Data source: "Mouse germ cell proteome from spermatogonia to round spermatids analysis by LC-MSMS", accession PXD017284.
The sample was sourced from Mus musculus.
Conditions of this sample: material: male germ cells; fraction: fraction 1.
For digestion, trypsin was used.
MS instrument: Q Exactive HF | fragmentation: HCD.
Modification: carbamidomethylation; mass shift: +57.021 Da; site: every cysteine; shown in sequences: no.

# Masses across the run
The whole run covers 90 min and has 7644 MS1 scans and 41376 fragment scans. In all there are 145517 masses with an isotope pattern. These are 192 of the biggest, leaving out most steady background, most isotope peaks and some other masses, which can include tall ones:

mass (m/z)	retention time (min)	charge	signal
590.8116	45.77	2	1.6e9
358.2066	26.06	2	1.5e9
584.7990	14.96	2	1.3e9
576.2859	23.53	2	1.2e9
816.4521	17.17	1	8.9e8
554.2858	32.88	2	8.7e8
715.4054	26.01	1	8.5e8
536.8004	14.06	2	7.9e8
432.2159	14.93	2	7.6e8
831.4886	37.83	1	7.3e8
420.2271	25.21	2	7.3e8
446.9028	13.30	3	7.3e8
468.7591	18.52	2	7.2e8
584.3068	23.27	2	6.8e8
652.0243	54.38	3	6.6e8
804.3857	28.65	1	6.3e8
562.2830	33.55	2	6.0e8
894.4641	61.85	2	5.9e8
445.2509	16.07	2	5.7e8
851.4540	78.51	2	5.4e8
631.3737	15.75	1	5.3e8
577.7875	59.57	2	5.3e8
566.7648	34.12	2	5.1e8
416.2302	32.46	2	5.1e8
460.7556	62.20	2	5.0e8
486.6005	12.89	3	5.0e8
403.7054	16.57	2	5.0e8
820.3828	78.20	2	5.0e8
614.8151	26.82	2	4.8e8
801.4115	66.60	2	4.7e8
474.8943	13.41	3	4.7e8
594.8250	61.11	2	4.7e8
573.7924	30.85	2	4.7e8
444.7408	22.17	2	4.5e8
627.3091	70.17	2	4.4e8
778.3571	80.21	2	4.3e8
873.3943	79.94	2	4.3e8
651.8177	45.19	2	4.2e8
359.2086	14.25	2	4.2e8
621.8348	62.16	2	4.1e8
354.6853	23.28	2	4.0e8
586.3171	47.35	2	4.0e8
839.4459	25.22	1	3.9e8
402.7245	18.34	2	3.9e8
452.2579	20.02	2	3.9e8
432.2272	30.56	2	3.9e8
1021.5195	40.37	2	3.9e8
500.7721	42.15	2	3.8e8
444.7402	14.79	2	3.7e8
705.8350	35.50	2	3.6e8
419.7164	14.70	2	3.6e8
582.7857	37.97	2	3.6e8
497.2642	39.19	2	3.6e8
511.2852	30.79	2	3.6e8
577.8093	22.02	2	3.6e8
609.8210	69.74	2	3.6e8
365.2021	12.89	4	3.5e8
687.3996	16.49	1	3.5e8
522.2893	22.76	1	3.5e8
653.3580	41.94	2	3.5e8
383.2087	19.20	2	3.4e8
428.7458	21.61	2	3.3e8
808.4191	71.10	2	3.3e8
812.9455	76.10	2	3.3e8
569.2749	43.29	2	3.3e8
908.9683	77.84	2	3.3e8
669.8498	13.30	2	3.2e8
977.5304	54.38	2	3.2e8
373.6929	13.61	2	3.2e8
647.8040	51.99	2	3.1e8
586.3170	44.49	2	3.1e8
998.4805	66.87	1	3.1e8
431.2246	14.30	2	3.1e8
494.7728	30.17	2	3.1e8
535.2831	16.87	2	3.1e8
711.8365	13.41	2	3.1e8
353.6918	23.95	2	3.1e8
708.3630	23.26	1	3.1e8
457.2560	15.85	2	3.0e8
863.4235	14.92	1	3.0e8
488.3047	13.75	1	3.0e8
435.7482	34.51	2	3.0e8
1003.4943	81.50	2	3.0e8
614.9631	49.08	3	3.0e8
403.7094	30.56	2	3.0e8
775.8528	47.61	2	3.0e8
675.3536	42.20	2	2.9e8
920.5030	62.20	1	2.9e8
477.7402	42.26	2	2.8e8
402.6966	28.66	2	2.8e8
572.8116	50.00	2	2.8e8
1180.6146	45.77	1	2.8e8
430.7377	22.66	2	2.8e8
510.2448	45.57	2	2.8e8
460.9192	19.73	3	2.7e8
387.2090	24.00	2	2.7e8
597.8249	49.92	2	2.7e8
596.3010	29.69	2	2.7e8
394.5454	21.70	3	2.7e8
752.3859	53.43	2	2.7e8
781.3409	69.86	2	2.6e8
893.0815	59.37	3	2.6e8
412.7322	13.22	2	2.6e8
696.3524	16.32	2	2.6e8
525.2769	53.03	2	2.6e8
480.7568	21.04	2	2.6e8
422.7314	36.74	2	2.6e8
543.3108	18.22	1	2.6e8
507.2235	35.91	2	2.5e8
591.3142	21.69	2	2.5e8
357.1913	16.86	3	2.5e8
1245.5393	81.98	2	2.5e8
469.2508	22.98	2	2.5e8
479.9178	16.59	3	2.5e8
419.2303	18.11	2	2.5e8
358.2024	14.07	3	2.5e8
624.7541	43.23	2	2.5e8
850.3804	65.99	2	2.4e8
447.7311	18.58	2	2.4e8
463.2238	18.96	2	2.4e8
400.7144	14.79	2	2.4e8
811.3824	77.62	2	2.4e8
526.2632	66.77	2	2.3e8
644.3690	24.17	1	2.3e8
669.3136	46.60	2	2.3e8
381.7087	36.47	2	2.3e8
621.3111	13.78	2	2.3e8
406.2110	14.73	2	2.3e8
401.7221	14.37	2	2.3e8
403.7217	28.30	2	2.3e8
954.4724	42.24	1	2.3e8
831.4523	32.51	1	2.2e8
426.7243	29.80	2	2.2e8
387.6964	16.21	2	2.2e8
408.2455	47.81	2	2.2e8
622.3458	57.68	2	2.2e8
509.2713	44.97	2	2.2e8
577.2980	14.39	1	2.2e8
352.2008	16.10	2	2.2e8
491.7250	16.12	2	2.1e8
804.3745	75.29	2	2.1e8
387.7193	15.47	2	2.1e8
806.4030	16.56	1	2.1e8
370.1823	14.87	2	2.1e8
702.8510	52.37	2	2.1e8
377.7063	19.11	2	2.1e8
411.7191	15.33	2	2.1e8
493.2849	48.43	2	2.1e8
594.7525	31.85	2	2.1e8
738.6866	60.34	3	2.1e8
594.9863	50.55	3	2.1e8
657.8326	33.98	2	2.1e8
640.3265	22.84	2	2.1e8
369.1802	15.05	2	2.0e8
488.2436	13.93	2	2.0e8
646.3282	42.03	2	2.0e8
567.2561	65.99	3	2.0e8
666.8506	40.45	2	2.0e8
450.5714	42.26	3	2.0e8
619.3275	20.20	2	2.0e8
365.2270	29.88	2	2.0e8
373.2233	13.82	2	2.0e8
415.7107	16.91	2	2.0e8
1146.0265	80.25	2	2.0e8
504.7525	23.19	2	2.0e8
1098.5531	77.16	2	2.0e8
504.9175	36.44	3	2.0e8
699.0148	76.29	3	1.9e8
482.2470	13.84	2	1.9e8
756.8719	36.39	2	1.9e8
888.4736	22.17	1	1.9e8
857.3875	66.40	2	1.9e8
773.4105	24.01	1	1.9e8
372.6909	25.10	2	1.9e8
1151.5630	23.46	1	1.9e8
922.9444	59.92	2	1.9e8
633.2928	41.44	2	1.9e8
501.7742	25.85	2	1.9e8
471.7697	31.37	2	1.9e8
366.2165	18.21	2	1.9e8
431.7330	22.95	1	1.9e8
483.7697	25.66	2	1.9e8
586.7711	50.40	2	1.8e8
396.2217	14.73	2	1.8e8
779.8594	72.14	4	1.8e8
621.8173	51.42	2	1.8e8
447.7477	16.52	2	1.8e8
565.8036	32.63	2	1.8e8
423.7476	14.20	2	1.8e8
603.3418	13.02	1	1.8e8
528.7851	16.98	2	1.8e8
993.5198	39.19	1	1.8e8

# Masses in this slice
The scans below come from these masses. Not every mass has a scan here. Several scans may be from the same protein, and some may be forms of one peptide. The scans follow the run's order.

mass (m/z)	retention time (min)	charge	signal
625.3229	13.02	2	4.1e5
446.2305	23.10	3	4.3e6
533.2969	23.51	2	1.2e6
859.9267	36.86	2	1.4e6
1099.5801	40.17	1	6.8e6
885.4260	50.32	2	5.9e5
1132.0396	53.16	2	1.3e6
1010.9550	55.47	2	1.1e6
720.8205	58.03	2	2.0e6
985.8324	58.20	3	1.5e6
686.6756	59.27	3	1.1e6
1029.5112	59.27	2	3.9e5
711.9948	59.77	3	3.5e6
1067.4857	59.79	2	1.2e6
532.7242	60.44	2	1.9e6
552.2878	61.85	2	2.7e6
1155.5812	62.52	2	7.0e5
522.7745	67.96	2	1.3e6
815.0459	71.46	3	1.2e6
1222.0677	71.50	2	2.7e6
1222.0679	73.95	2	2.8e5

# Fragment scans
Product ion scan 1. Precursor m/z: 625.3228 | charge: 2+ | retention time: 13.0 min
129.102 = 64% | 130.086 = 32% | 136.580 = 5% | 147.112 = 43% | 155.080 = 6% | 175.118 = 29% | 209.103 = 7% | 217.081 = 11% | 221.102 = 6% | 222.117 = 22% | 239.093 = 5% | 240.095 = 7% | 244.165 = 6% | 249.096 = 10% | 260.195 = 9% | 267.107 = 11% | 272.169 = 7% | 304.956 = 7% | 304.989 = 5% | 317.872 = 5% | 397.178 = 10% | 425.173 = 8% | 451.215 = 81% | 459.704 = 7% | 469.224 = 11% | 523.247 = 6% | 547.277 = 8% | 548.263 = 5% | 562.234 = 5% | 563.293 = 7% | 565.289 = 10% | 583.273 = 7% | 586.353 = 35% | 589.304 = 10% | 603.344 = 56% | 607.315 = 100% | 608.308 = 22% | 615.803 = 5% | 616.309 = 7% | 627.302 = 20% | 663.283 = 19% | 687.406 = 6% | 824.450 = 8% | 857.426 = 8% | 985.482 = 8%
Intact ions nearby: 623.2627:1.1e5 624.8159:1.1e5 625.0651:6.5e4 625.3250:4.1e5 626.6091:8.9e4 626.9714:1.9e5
Matched peaks:
m/z 129.10: y1-H2O
m/z 130.09: y1-NH3
m/z 147.11: y1
m/z 217.08: b2
m/z 260.20: y2
m/z 397.18: a4
m/z 425.17: b4
m/z 459.70: b9++
m/z 562.23: b5
m/z 586.35: y6
m/z 616.31: prec-NH3++
m/z 663.28: b6
m/z 687.41: y7
m/z 824.45: y8
Leading candidate: SEAHHTPGTALK selected as M+1, probable

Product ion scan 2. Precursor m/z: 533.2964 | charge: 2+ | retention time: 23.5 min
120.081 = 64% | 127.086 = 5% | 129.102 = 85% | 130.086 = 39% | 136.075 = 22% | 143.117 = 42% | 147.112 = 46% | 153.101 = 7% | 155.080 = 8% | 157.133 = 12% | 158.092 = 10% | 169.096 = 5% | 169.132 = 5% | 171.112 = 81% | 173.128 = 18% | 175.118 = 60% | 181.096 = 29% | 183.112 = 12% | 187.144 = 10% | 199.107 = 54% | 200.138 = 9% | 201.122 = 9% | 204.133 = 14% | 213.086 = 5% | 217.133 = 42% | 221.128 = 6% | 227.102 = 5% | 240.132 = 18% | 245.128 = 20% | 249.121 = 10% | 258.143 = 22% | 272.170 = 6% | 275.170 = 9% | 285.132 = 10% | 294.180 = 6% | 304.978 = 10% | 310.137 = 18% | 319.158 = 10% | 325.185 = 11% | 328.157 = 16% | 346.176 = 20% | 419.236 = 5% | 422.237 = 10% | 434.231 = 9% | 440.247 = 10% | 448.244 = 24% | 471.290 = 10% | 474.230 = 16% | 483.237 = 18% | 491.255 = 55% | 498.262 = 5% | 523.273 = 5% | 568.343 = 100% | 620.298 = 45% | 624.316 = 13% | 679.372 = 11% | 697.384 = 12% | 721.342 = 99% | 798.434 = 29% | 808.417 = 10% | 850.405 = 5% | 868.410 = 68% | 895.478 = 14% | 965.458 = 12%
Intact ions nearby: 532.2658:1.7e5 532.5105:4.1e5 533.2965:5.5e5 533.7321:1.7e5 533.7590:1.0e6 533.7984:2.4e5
Matched peaks:
m/z 129.10: y1-H2O
m/z 130.09: y1-NH3
m/z 143.12: a2
m/z 147.11: y1
m/z 153.10: b2-H2O
m/z 171.11: b2
m/z 258.14: y2-NH3
m/z 275.17: y2
m/z 294.18: int. PPV
m/z 325.19: int. PVQ
m/z 422.24: int. PPVQ
m/z 448.24: y8++
m/z 471.29: y4
m/z 568.34: y5
m/z 679.37: y6-H2O
m/z 697.38: y6
m/z 798.43: y7
m/z 895.48: y8
Leading candidate: AVPTEPPVQK, confident
Likely interfering peptide: TPFTEGTSAR, 2+, precursor 533.76. Ions: y1 175.12, b2 199.11, b3 346.18, y4 434.23, y5 491.26, y6 620.30, y7 721.34, y8 868.41, y9 965.46

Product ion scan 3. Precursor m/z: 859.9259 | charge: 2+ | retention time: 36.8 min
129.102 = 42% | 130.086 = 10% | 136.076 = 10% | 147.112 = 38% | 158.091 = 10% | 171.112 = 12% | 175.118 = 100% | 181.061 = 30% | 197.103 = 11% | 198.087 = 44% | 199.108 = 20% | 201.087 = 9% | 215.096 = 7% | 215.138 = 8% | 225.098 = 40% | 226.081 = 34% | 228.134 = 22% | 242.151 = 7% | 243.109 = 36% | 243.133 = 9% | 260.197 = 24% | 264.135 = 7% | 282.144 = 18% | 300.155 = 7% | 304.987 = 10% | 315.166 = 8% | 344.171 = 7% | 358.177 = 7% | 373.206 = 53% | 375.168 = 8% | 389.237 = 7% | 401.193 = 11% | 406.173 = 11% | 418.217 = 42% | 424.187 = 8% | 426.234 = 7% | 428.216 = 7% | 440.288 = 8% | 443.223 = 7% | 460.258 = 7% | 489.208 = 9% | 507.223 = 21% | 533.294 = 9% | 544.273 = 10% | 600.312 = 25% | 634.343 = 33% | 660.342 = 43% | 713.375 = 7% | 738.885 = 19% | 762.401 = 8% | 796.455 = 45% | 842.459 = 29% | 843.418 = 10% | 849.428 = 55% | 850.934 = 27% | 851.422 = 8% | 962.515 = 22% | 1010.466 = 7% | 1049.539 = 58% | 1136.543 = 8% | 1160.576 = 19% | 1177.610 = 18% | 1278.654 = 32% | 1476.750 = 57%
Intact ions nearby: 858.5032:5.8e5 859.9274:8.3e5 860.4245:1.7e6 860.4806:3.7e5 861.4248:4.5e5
Matched peaks:
m/z 129.10: y1-H2O
m/z 130.09: y1-NH3
m/z 147.11: y1
m/z 171.11: int. PT-CO
m/z 199.11: int. PT
m/z 215.14: int. EL-CO
m/z 225.10: b2-H2O
m/z 226.08: b2-NH3
m/z 243.11: b2
m/z 243.13: int. EL
m/z 260.20: y2
m/z 282.14: int. PTT-H2O
m/z 300.16: int. PTT
m/z 389.24: y3
m/z 424.19: b4-NH3
m/z 428.22: int. PTTQ
m/z 533.29: y5
m/z 634.34: y6
m/z 738.89: y14++
m/z 762.40: y7
m/z 849.43: y8
m/z 850.93: prec-H2O++
m/z 851.42: prec-NH3++
m/z 962.52: y9
m/z 1049.54: y10
m/z 1160.58: y11-NH3
m/z 1177.61: y11
m/z 1278.65: y12
m/z 1476.75: y14
Leading candidate: QNPTTQSLSQTGSELK, confident

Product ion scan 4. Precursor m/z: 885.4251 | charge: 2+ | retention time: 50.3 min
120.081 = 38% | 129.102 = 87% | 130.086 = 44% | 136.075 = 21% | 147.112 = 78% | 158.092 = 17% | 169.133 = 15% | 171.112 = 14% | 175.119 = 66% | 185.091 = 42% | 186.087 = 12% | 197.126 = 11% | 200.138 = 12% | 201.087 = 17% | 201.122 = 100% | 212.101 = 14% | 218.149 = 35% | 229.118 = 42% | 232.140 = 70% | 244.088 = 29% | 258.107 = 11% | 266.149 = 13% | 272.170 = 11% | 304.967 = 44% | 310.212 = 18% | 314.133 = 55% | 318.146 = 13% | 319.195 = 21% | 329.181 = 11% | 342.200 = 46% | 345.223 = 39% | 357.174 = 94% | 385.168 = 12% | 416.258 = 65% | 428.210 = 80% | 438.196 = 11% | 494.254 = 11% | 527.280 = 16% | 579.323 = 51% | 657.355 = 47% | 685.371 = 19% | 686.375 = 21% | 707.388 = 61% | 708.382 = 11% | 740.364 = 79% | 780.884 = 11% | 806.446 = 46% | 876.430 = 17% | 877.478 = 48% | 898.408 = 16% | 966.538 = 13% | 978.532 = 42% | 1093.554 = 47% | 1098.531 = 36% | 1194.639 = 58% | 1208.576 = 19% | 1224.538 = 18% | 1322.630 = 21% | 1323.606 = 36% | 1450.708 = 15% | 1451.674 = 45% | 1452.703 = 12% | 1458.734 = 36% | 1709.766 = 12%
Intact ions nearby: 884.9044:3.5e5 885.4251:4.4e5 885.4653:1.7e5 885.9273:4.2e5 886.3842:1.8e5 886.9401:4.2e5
Matched peaks:
m/z 129.10: y1-H2O
m/z 130.09: y1-NH3
m/z 147.11: y1
m/z 200.14: y2-H2O
m/z 201.12: a2
m/z 218.15: y2
m/z 229.12: b2
m/z 319.20: y3
m/z 329.18: a3
m/z 357.17: b3
m/z 876.43: prec-H2O++
m/z 898.41: y8
m/z 1098.53: y10
m/z 1224.54: b11
m/z 1323.61: b12
m/z 1451.67: b13
Leading candidate: DIQDSLTVSNEVQTAK and a sodium ion in place of a proton (+21.982 Da), position not fixed by the fragments, probable

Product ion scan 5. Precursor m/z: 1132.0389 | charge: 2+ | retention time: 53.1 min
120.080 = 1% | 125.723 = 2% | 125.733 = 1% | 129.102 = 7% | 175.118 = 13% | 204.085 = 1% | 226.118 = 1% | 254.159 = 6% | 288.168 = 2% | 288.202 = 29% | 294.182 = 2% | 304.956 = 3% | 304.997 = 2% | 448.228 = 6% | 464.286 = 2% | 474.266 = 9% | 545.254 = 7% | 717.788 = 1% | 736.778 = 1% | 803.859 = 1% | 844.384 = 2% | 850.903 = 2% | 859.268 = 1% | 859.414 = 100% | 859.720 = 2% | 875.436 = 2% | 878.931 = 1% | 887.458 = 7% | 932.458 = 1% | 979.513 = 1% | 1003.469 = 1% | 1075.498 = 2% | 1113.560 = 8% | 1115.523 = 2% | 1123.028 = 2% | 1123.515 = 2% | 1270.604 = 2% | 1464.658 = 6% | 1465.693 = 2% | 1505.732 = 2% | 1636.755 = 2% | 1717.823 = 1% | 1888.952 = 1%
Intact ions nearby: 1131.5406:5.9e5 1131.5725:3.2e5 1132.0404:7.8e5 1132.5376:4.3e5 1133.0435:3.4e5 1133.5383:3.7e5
Matched peaks:
m/z 175.12: y1
m/z 254.16: int. PR
m/z 448.23: y3
m/z 545.25: b5
m/z 850.90: y14-NH3++
m/z 859.41: y14++
m/z 875.44: y7
m/z 1123.03: prec-NH3++
m/z 1464.66: y12
m/z 1717.82: y14
Leading candidate: KEATDPRPYEAENAIESWR selected as M+1, probable

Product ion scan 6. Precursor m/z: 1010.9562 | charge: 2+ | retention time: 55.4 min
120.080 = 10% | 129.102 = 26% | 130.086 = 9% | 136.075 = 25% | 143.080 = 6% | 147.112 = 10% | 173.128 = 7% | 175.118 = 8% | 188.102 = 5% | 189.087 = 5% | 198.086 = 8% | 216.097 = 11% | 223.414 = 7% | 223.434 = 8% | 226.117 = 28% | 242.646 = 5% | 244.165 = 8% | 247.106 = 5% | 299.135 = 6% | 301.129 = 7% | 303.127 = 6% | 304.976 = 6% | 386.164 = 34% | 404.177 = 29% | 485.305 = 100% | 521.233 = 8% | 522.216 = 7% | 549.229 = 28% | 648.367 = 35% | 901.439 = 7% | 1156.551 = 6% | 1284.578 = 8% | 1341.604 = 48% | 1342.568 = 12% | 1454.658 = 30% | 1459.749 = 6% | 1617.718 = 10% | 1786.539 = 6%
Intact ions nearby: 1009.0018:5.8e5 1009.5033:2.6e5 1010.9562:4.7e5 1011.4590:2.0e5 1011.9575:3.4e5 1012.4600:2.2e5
Matched peaks:
m/z 129.10: y1-H2O
m/z 130.09: y1-NH3
m/z 136.08: immonium Y
m/z 147.11: y1
m/z 188.10: int. TN-CO
m/z 189.09: b2
m/z 198.09: int. TN-H2O
m/z 216.10: int. TN
m/z 226.12: int. PQ
m/z 303.13: b3
m/z 386.16: b4-H2O
m/z 404.18: b4
m/z 485.31: y4
m/z 549.23: b5-H2O
m/z 648.37: y5
m/z 1284.58: y10
m/z 1341.60: y11
m/z 1454.66: y12
m/z 1617.72: y13
Leading candidate: STNTYIGEDNYDYPQIK, confident

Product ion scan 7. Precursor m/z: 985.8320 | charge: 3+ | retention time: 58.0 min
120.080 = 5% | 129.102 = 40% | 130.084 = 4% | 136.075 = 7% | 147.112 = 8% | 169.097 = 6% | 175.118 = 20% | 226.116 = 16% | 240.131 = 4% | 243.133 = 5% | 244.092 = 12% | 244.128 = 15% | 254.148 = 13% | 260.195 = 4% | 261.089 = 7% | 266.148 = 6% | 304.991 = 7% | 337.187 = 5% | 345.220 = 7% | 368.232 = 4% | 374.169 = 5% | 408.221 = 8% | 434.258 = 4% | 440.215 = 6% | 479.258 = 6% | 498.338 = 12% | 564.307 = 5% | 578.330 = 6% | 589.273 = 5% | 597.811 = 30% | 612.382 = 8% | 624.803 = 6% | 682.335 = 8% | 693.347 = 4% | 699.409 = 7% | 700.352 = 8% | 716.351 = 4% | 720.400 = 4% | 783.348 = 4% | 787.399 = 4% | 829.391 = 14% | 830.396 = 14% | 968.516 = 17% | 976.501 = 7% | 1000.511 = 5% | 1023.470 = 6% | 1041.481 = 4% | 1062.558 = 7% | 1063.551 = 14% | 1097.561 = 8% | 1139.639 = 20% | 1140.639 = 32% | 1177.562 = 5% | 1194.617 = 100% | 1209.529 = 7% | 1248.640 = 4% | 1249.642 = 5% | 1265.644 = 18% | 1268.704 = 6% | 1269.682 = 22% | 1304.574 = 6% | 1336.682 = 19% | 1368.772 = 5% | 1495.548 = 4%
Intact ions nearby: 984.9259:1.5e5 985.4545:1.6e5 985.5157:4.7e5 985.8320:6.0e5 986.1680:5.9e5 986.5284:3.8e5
Matched peaks: no ion series assigned
Leading candidate: unidentified

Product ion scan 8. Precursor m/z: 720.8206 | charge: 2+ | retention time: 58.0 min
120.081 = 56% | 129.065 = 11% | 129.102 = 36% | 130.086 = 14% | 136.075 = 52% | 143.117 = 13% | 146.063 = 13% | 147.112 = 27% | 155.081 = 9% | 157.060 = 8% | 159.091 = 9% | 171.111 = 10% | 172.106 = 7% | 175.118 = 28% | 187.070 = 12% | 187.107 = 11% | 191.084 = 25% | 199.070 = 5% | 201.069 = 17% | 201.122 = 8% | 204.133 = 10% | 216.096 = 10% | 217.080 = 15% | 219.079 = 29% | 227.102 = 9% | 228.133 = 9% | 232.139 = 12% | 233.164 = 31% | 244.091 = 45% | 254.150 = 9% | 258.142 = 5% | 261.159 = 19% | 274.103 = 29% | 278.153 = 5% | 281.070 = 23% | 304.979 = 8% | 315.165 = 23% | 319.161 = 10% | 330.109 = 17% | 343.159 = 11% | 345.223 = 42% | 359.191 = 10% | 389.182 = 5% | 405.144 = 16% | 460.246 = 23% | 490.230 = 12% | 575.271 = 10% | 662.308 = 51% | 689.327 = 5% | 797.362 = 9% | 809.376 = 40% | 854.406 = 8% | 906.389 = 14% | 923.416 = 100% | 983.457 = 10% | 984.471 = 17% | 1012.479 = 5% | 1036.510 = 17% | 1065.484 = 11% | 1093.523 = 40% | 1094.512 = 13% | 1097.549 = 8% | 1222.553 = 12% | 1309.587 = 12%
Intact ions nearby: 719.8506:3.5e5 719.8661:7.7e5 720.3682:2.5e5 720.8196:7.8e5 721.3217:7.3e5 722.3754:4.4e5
Matched peaks:
m/z 120.08: immonium F
m/z 143.12: int. GI-CO
m/z 171.11: int. GI
m/z 175.12: y1
m/z 187.07: int. EG
m/z 191.08: a2
m/z 199.07: int. SE-H2O
m/z 201.07: b2-H2O
m/z 217.08: int. SE
m/z 219.08: b2
m/z 228.13: int. IN
m/z 232.14: y2
m/z 274.10: int. SEG
m/z 330.11: b3-H2O
m/z 345.22: y3
m/z 405.14: b4
m/z 460.25: y4
m/z 575.27: y5
m/z 662.31: y6
m/z 809.38: y7
m/z 906.39: y8-NH3
m/z 923.42: y8
m/z 1036.51: y9
m/z 1093.52: y10
m/z 1222.55: y11
m/z 1309.59: y12
Leading candidate: MSEGINFSDDLGR, confident

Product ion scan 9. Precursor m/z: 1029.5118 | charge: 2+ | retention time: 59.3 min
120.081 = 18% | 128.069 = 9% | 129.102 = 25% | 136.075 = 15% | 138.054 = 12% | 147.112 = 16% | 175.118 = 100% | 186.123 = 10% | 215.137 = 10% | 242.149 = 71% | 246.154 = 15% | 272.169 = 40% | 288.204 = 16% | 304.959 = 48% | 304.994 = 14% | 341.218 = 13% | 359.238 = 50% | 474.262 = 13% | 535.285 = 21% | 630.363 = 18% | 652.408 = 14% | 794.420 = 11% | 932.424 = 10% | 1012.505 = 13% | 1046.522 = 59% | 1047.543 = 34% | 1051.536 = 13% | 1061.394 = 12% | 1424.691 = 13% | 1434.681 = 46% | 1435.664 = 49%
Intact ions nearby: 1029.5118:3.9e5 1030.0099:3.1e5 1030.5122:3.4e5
Matched peaks:
m/z 120.08: immonium F
m/z 175.12: y1
m/z 242.15: b2
m/z 288.20: y2
m/z 341.22: b3
m/z 359.24: y3
m/z 474.26: y4
m/z 535.29: y9++
m/z 630.36: y5
m/z 1424.69: y13-NH3
Leading candidate: IQVFEGAEDNLPDRDALR, probable

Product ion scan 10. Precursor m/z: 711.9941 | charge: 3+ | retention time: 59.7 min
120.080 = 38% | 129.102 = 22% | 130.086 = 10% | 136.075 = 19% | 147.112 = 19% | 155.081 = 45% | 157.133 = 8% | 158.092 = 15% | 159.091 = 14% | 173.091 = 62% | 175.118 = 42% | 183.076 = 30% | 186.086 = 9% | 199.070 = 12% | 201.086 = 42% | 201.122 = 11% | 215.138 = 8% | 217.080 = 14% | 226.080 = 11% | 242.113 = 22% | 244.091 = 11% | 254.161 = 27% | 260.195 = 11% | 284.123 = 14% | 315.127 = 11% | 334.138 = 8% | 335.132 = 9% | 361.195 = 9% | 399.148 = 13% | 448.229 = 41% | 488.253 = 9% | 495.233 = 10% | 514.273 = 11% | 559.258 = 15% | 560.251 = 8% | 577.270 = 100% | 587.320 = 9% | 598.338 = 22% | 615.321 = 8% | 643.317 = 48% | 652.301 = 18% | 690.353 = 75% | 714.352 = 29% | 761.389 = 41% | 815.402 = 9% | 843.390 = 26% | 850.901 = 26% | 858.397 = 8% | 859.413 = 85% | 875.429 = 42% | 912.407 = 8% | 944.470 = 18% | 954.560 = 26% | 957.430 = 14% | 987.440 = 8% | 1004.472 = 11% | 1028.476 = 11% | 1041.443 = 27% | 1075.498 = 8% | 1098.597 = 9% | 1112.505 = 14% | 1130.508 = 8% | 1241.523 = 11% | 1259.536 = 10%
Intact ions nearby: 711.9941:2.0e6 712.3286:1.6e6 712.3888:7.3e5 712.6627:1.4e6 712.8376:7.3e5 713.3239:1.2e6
Matched peaks:
m/z 136.08: immonium Y
m/z 158.09: y1-NH3
m/z 159.09: immonium W
m/z 173.09: a2
m/z 175.12: y1
m/z 183.08: b2-H2O
m/z 186.09: int. NA
m/z 199.07: int. TD-H2O
m/z 201.09: b2
m/z 217.08: int. TD
m/z 226.08: int. EN-H2O
m/z 244.09: int. EN
m/z 254.16: int. PR
m/z 284.12: b3-H2O
m/z 315.13: int. AEN
m/z 361.20: y2
m/z 399.15: b4-H2O
m/z 448.23: y3
m/z 514.27: int. PRPY
m/z 559.26: y4-H2O
m/z 560.25: y4-NH3
m/z 577.27: y4
m/z 643.32: int. PRPYE
m/z 652.30: b6-H2O
m/z 690.35: y5
m/z 714.35: int. PRPYEA
m/z 761.39: y6
m/z 850.90: y14-NH3++
m/z 858.40: y7-NH3
m/z 859.41: y14++
m/z 875.43: y7
m/z 912.41: b8-H2O
m/z 987.44: y8-NH3
m/z 1004.47: y8
m/z 1041.44: b9-H2O
m/z 1075.50: y9
m/z 1112.51: b10-H2O
m/z 1130.51: b10
m/z 1241.52: b11-H2O
m/z 1259.54: b11
Leading candidate: EATDPRPYEAENAIESWR, confident

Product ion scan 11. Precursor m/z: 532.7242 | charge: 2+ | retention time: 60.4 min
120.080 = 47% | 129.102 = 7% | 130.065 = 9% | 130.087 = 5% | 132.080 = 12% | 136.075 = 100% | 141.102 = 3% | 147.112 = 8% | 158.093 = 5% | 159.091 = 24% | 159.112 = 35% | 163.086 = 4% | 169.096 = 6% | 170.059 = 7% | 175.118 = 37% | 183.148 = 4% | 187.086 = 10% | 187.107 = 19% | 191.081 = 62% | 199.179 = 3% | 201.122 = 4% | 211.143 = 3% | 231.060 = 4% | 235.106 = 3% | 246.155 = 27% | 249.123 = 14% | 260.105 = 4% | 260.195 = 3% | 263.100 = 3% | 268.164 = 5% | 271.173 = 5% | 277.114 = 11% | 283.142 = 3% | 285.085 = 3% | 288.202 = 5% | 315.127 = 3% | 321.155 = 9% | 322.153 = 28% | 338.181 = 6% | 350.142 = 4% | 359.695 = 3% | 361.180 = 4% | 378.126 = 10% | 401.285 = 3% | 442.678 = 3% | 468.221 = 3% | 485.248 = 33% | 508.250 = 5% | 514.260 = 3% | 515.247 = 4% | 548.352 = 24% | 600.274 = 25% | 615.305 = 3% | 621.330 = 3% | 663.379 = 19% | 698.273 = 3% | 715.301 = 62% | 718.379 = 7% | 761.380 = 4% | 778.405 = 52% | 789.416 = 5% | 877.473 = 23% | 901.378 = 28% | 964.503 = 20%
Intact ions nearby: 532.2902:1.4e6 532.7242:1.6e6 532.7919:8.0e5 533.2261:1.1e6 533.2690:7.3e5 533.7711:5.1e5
Matched peaks:
m/z 120.08: immonium F
m/z 136.08: immonium Y
m/z 158.09: y1-NH3
m/z 159.09: immonium W
m/z 175.12: y1
m/z 231.06: int. DD
m/z 235.11: int. DF-CO
m/z 263.10: int. DF
m/z 321.16: y2-NH3
m/z 322.15: a2
m/z 338.18: y2
m/z 378.13: int. DDF
m/z 442.68: y6-NH3++
m/z 468.22: y3-NH3
m/z 485.25: y3
m/z 600.27: y4
m/z 698.27: y5-NH3
m/z 715.30: y5
m/z 901.38: y6
Leading candidate: YWDDFYR, confident

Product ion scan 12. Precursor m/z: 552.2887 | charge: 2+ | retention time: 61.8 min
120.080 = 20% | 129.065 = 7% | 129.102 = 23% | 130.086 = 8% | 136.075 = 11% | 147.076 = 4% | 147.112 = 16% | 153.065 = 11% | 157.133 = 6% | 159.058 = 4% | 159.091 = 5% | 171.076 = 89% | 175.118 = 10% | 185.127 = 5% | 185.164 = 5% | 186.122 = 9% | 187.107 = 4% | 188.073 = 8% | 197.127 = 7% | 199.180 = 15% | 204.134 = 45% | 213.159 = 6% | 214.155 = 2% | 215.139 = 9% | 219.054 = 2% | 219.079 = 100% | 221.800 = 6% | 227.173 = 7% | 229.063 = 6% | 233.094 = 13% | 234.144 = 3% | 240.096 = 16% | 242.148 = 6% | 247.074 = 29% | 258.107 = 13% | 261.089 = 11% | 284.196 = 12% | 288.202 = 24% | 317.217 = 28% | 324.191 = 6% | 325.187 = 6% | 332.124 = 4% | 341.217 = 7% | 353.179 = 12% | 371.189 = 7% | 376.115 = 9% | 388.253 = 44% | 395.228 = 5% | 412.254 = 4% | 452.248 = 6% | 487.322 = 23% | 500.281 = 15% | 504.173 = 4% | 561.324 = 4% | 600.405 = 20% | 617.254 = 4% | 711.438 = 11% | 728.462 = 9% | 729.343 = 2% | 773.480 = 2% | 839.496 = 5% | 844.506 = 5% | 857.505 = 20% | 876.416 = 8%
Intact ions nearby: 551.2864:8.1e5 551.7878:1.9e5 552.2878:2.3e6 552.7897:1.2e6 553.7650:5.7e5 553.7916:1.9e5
Matched peaks:
m/z 129.10: y1-H2O
m/z 130.09: y1-NH3
m/z 147.11: y1
m/z 157.13: int. AL-CO
m/z 185.13: int. AL
m/z 185.16: int. LV-CO
m/z 186.12: y2-H2O
m/z 187.11: y2-NH3
m/z 204.13: y2
m/z 213.16: int. LV
m/z 214.16: int. QL-CO
m/z 219.08: a2
m/z 229.06: b2-H2O
m/z 233.09: int. ME-CO
m/z 240.10: int. EQ-H2O
m/z 242.15: int. QL
m/z 247.07: b2
m/z 258.11: int. EQ
m/z 261.09: int. ME
m/z 284.20: int. LVA
m/z 317.22: y3
m/z 341.22: int. QLV
m/z 353.18: int. EQL-H2O
m/z 371.19: int. EQL
m/z 376.12: b3
m/z 388.25: y4
m/z 412.25: int. QLVA
m/z 487.32: y5
m/z 504.17: b4
m/z 600.41: y6
m/z 617.25: b5
m/z 711.44: y7-NH3
m/z 728.46: y7
m/z 839.50: y8-H2O
m/z 857.51: y8
Leading candidate: DMEQLVALGK, confident

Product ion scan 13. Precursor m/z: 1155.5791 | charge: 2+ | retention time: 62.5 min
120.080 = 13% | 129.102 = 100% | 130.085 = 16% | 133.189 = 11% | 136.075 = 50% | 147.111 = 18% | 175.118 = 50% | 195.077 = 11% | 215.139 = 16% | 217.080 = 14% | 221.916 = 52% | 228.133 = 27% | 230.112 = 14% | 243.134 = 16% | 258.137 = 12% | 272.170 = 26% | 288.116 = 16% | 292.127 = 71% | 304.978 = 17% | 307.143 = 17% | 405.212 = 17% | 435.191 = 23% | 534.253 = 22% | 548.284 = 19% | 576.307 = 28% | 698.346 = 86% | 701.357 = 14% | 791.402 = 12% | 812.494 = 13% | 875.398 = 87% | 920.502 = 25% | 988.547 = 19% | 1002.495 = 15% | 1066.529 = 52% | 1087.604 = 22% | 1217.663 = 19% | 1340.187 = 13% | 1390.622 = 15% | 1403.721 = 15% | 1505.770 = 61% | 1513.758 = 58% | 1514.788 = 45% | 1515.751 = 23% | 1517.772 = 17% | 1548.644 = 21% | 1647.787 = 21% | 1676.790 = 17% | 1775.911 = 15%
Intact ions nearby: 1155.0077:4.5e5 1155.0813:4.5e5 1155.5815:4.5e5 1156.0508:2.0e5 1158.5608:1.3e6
Matched peaks:
m/z 136.08: immonium Y
m/z 175.12: y1
m/z 292.13: b2
m/z 405.21: b3
m/z 534.25: b4
m/z 576.31: y5
m/z 1087.60: y10
m/z 1517.77: y14
Leading candidate: YQLEKEDSVEVLAIDNTSVR selected as M+2, probable

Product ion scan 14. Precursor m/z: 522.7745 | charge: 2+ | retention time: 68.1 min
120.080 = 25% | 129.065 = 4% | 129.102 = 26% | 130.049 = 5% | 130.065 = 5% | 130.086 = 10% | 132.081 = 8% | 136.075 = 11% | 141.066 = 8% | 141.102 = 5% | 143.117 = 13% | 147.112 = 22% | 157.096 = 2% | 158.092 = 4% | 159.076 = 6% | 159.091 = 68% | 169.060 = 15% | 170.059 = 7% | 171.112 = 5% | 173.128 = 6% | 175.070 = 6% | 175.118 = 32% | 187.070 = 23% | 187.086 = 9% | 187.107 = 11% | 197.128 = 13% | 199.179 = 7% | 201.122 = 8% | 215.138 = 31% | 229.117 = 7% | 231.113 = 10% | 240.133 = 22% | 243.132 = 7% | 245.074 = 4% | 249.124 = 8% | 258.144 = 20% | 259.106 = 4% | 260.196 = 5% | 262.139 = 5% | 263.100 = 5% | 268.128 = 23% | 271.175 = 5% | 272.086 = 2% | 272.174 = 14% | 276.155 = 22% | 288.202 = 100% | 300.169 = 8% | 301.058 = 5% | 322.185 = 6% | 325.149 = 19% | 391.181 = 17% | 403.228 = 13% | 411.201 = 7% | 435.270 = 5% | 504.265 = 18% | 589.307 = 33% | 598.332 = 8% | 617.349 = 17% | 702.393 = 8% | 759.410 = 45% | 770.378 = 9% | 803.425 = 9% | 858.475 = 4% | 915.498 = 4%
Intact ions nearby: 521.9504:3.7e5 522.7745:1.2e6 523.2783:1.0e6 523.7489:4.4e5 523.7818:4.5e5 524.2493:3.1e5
Matched peaks:
m/z 129.10: int. GV-CO
m/z 143.12: int. GL-CO
m/z 157.10: int. GV
m/z 158.09: y1-NH3
m/z 159.08: a2
m/z 159.09: immonium W
m/z 169.06: b2-H2O
m/z 171.11: int. GL
m/z 175.12: y1
m/z 187.07: b2
m/z 201.12: int. DI-CO
m/z 229.12: int. DI
m/z 258.14: a3
m/z 268.13: b3-H2O
m/z 271.18: y2-NH3
m/z 272.17: int. LW-CO
m/z 288.20: y2
m/z 300.17: int. LW
m/z 325.15: b4-H2O
m/z 403.23: y3
m/z 589.31: y4
m/z 702.39: y5
m/z 759.41: y6
m/z 858.48: y7
m/z 915.50: y8
Leading candidate: EGVGLWDIR, confident
Likely interfering peptide: ELWIIDEK, 2+, precursor 523.28. Ions: y1 147.11, b2 243.13, y2 276.16, y3 391.18, y4 504.27, y5 617.35, y6 803.43

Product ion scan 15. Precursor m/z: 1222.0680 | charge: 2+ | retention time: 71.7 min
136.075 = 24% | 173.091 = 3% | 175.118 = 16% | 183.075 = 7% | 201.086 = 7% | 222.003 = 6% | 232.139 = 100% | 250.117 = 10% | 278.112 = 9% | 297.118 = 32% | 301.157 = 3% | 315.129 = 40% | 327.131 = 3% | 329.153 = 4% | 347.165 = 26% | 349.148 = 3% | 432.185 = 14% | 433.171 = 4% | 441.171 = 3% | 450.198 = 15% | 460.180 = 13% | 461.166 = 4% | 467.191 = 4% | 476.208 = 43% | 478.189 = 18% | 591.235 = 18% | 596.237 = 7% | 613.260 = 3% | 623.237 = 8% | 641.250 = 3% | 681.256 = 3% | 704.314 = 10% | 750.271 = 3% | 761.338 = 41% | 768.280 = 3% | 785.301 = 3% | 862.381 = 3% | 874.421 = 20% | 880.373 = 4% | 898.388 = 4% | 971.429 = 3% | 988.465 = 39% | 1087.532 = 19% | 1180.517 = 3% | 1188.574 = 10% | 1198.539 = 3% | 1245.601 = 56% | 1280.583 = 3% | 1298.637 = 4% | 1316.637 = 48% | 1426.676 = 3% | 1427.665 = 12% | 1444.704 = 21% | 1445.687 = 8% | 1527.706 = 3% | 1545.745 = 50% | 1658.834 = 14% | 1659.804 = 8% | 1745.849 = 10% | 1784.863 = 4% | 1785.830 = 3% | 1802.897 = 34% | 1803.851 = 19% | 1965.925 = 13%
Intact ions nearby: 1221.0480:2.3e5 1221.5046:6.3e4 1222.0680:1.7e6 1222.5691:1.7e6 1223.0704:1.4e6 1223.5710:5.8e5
Matched peaks:
m/z 136.08: immonium Y
m/z 173.09: a2
m/z 175.12: y1
m/z 183.08: b2-H2O
m/z 201.09: b2
m/z 232.14: y2
m/z 250.12: int. NY-CO
m/z 278.11: int. NY
m/z 297.12: b3-H2O
m/z 315.13: b3
m/z 327.13: int. YY
m/z 329.15: y3-H2O
m/z 347.17: y3
m/z 349.15: int. ANY
m/z 441.17: int. NYY
m/z 450.20: a4
m/z 460.18: b4-H2O
m/z 461.17: b4-NH3
m/z 476.21: y4
m/z 478.19: b4
m/z 591.24: y5
m/z 613.26: a5
m/z 623.24: b5-H2O
m/z 641.25: b5
m/z 681.26: b6-NH3
m/z 704.31: y6
m/z 761.34: y7
m/z 768.28: b7-NH3
m/z 785.30: b7
m/z 874.42: y8
m/z 880.37: b8-H2O
m/z 898.39: b8
m/z 971.43: y9-NH3
m/z 988.47: y9
m/z 1087.53: y10
m/z 1180.52: b11-H2O
m/z 1188.57: y11
m/z 1198.54: b11
m/z 1245.60: y12
m/z 1298.64: y13-H2O
m/z 1316.64: y13
m/z 1426.68: y14-H2O
m/z 1427.67: y14-NH3
m/z 1444.70: y14
m/z 1545.75: y15
m/z 1658.83: y16
m/z 1745.85: y17
m/z 1784.86: y18-H2O
m/z 1785.83: y18-NH3
m/z 1802.90: y18
m/z 1965.93: y19
Leading candidate: EANYYGSLTQAGTVNLGLDEN[+0.9840]GR, confident

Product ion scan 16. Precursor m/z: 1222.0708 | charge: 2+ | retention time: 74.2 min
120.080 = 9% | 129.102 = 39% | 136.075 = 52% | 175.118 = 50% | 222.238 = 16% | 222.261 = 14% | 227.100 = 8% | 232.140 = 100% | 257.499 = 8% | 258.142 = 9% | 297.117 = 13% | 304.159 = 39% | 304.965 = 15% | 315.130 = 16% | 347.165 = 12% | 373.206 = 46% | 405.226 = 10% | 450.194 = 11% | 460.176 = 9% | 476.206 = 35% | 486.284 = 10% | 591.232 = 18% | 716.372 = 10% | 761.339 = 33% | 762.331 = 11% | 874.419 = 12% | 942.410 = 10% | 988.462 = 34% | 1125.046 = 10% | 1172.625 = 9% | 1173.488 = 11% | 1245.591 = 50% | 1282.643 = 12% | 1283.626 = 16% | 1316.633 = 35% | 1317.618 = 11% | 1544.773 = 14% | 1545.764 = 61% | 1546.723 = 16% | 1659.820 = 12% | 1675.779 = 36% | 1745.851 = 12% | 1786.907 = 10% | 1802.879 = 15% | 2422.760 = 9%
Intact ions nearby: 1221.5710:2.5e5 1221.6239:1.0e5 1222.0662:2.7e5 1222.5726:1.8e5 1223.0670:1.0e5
The same precursor as scan 15, but 2 min later. The peaks in common include scan 15's y5, y7, y8, y9, y12, y13, y17 and y18.
Matched peaks:
m/z 136.08: immonium Y
m/z 175.12: y1
m/z 232.14: y2
m/z 258.14: int. GSL
m/z 297.12: b3-H2O
m/z 315.13: b3
m/z 347.17: y3
m/z 460.18: b4-H2O
m/z 476.21: y4
m/z 591.23: y5
m/z 761.34: y7
m/z 874.42: y8
m/z 988.46: y9
m/z 1245.59: y12
m/z 1316.63: y13
m/z 1745.85: y17
m/z 1802.88: y18
Leading candidate: EANYYGSLTQAGTVNLGLDEN[+0.9840]GR, confident

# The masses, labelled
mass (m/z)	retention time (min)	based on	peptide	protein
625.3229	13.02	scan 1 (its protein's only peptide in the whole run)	SEAHHTPGTALK selected as M+1	Akap17b (rests on one peptide)
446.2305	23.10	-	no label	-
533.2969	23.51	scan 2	AVPTEPPVQK	Slc35b2
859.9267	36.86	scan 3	QNPTTQSLSQTGSELK	Ddx11
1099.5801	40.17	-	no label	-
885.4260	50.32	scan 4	DIQDSLTVSNEVQTAK with a sodium ion in place of a proton (+21.982 Da); the site is not settled	Capza2
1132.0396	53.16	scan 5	KEATDPRPYEAENAIESWR selected as M+1	Capza2
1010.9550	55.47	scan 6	STNTYIGEDNYDYPQIK	Dcaf5
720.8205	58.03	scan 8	MSEGINFSDDLGR	Ddx11
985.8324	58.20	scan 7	no label	-
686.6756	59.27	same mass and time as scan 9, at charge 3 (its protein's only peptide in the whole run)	IQVFEGAEDNLPDRDALR	a variant or close relative of Glyctk (rests on one peptide)
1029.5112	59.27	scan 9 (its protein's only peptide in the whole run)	IQVFEGAEDNLPDRDALR	a variant or close relative of Glyctk (rests on one peptide)
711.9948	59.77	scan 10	EATDPRPYEAENAIESWR	Capza2
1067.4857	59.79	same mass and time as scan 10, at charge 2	EATDPRPYEAENAIESWR	Capza2
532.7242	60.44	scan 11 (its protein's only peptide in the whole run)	YWDDFYR	Mettl2 (rests on one peptide)
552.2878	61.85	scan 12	DMEQLVALGK	Ddx11
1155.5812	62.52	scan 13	YQLEKEDSVEVLAIDNTSVR selected as M+2	Mmut
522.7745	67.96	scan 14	EGVGLWDIR	Dcaf5
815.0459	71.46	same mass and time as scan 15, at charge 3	EANYYGSLTQAGTVNLGLDEN[+0.9840]GR	Isyna1
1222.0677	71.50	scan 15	EANYYGSLTQAGTVNLGLDEN[+0.9840]GR	Isyna1
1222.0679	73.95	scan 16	EANYYGSLTQAGTVNLGLDEN[+0.9840]GR	Isyna1

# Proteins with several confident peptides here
- Scans 3, 8 and 12: 3 peptides of ATP-dependent DNA helicase DDX11 (Ddx11, Q6AXC6). These scans cover residues 333-342, 458-473 and 777-789 of its 906 residues.
- Scans 4, 5 and 10: 3 peptides of F-actin-capping protein subunit alpha-2 (Capza2, P47754). These scans cover residues 103-121 and 211-226 of its 286 residues.
- Scans 6 and 14: 2 peptides of DDB1- and CUL4-associated factor 5 (Dcaf5, Q80T85). These scans cover residues 210-218 and 605-621 of its 946 residues.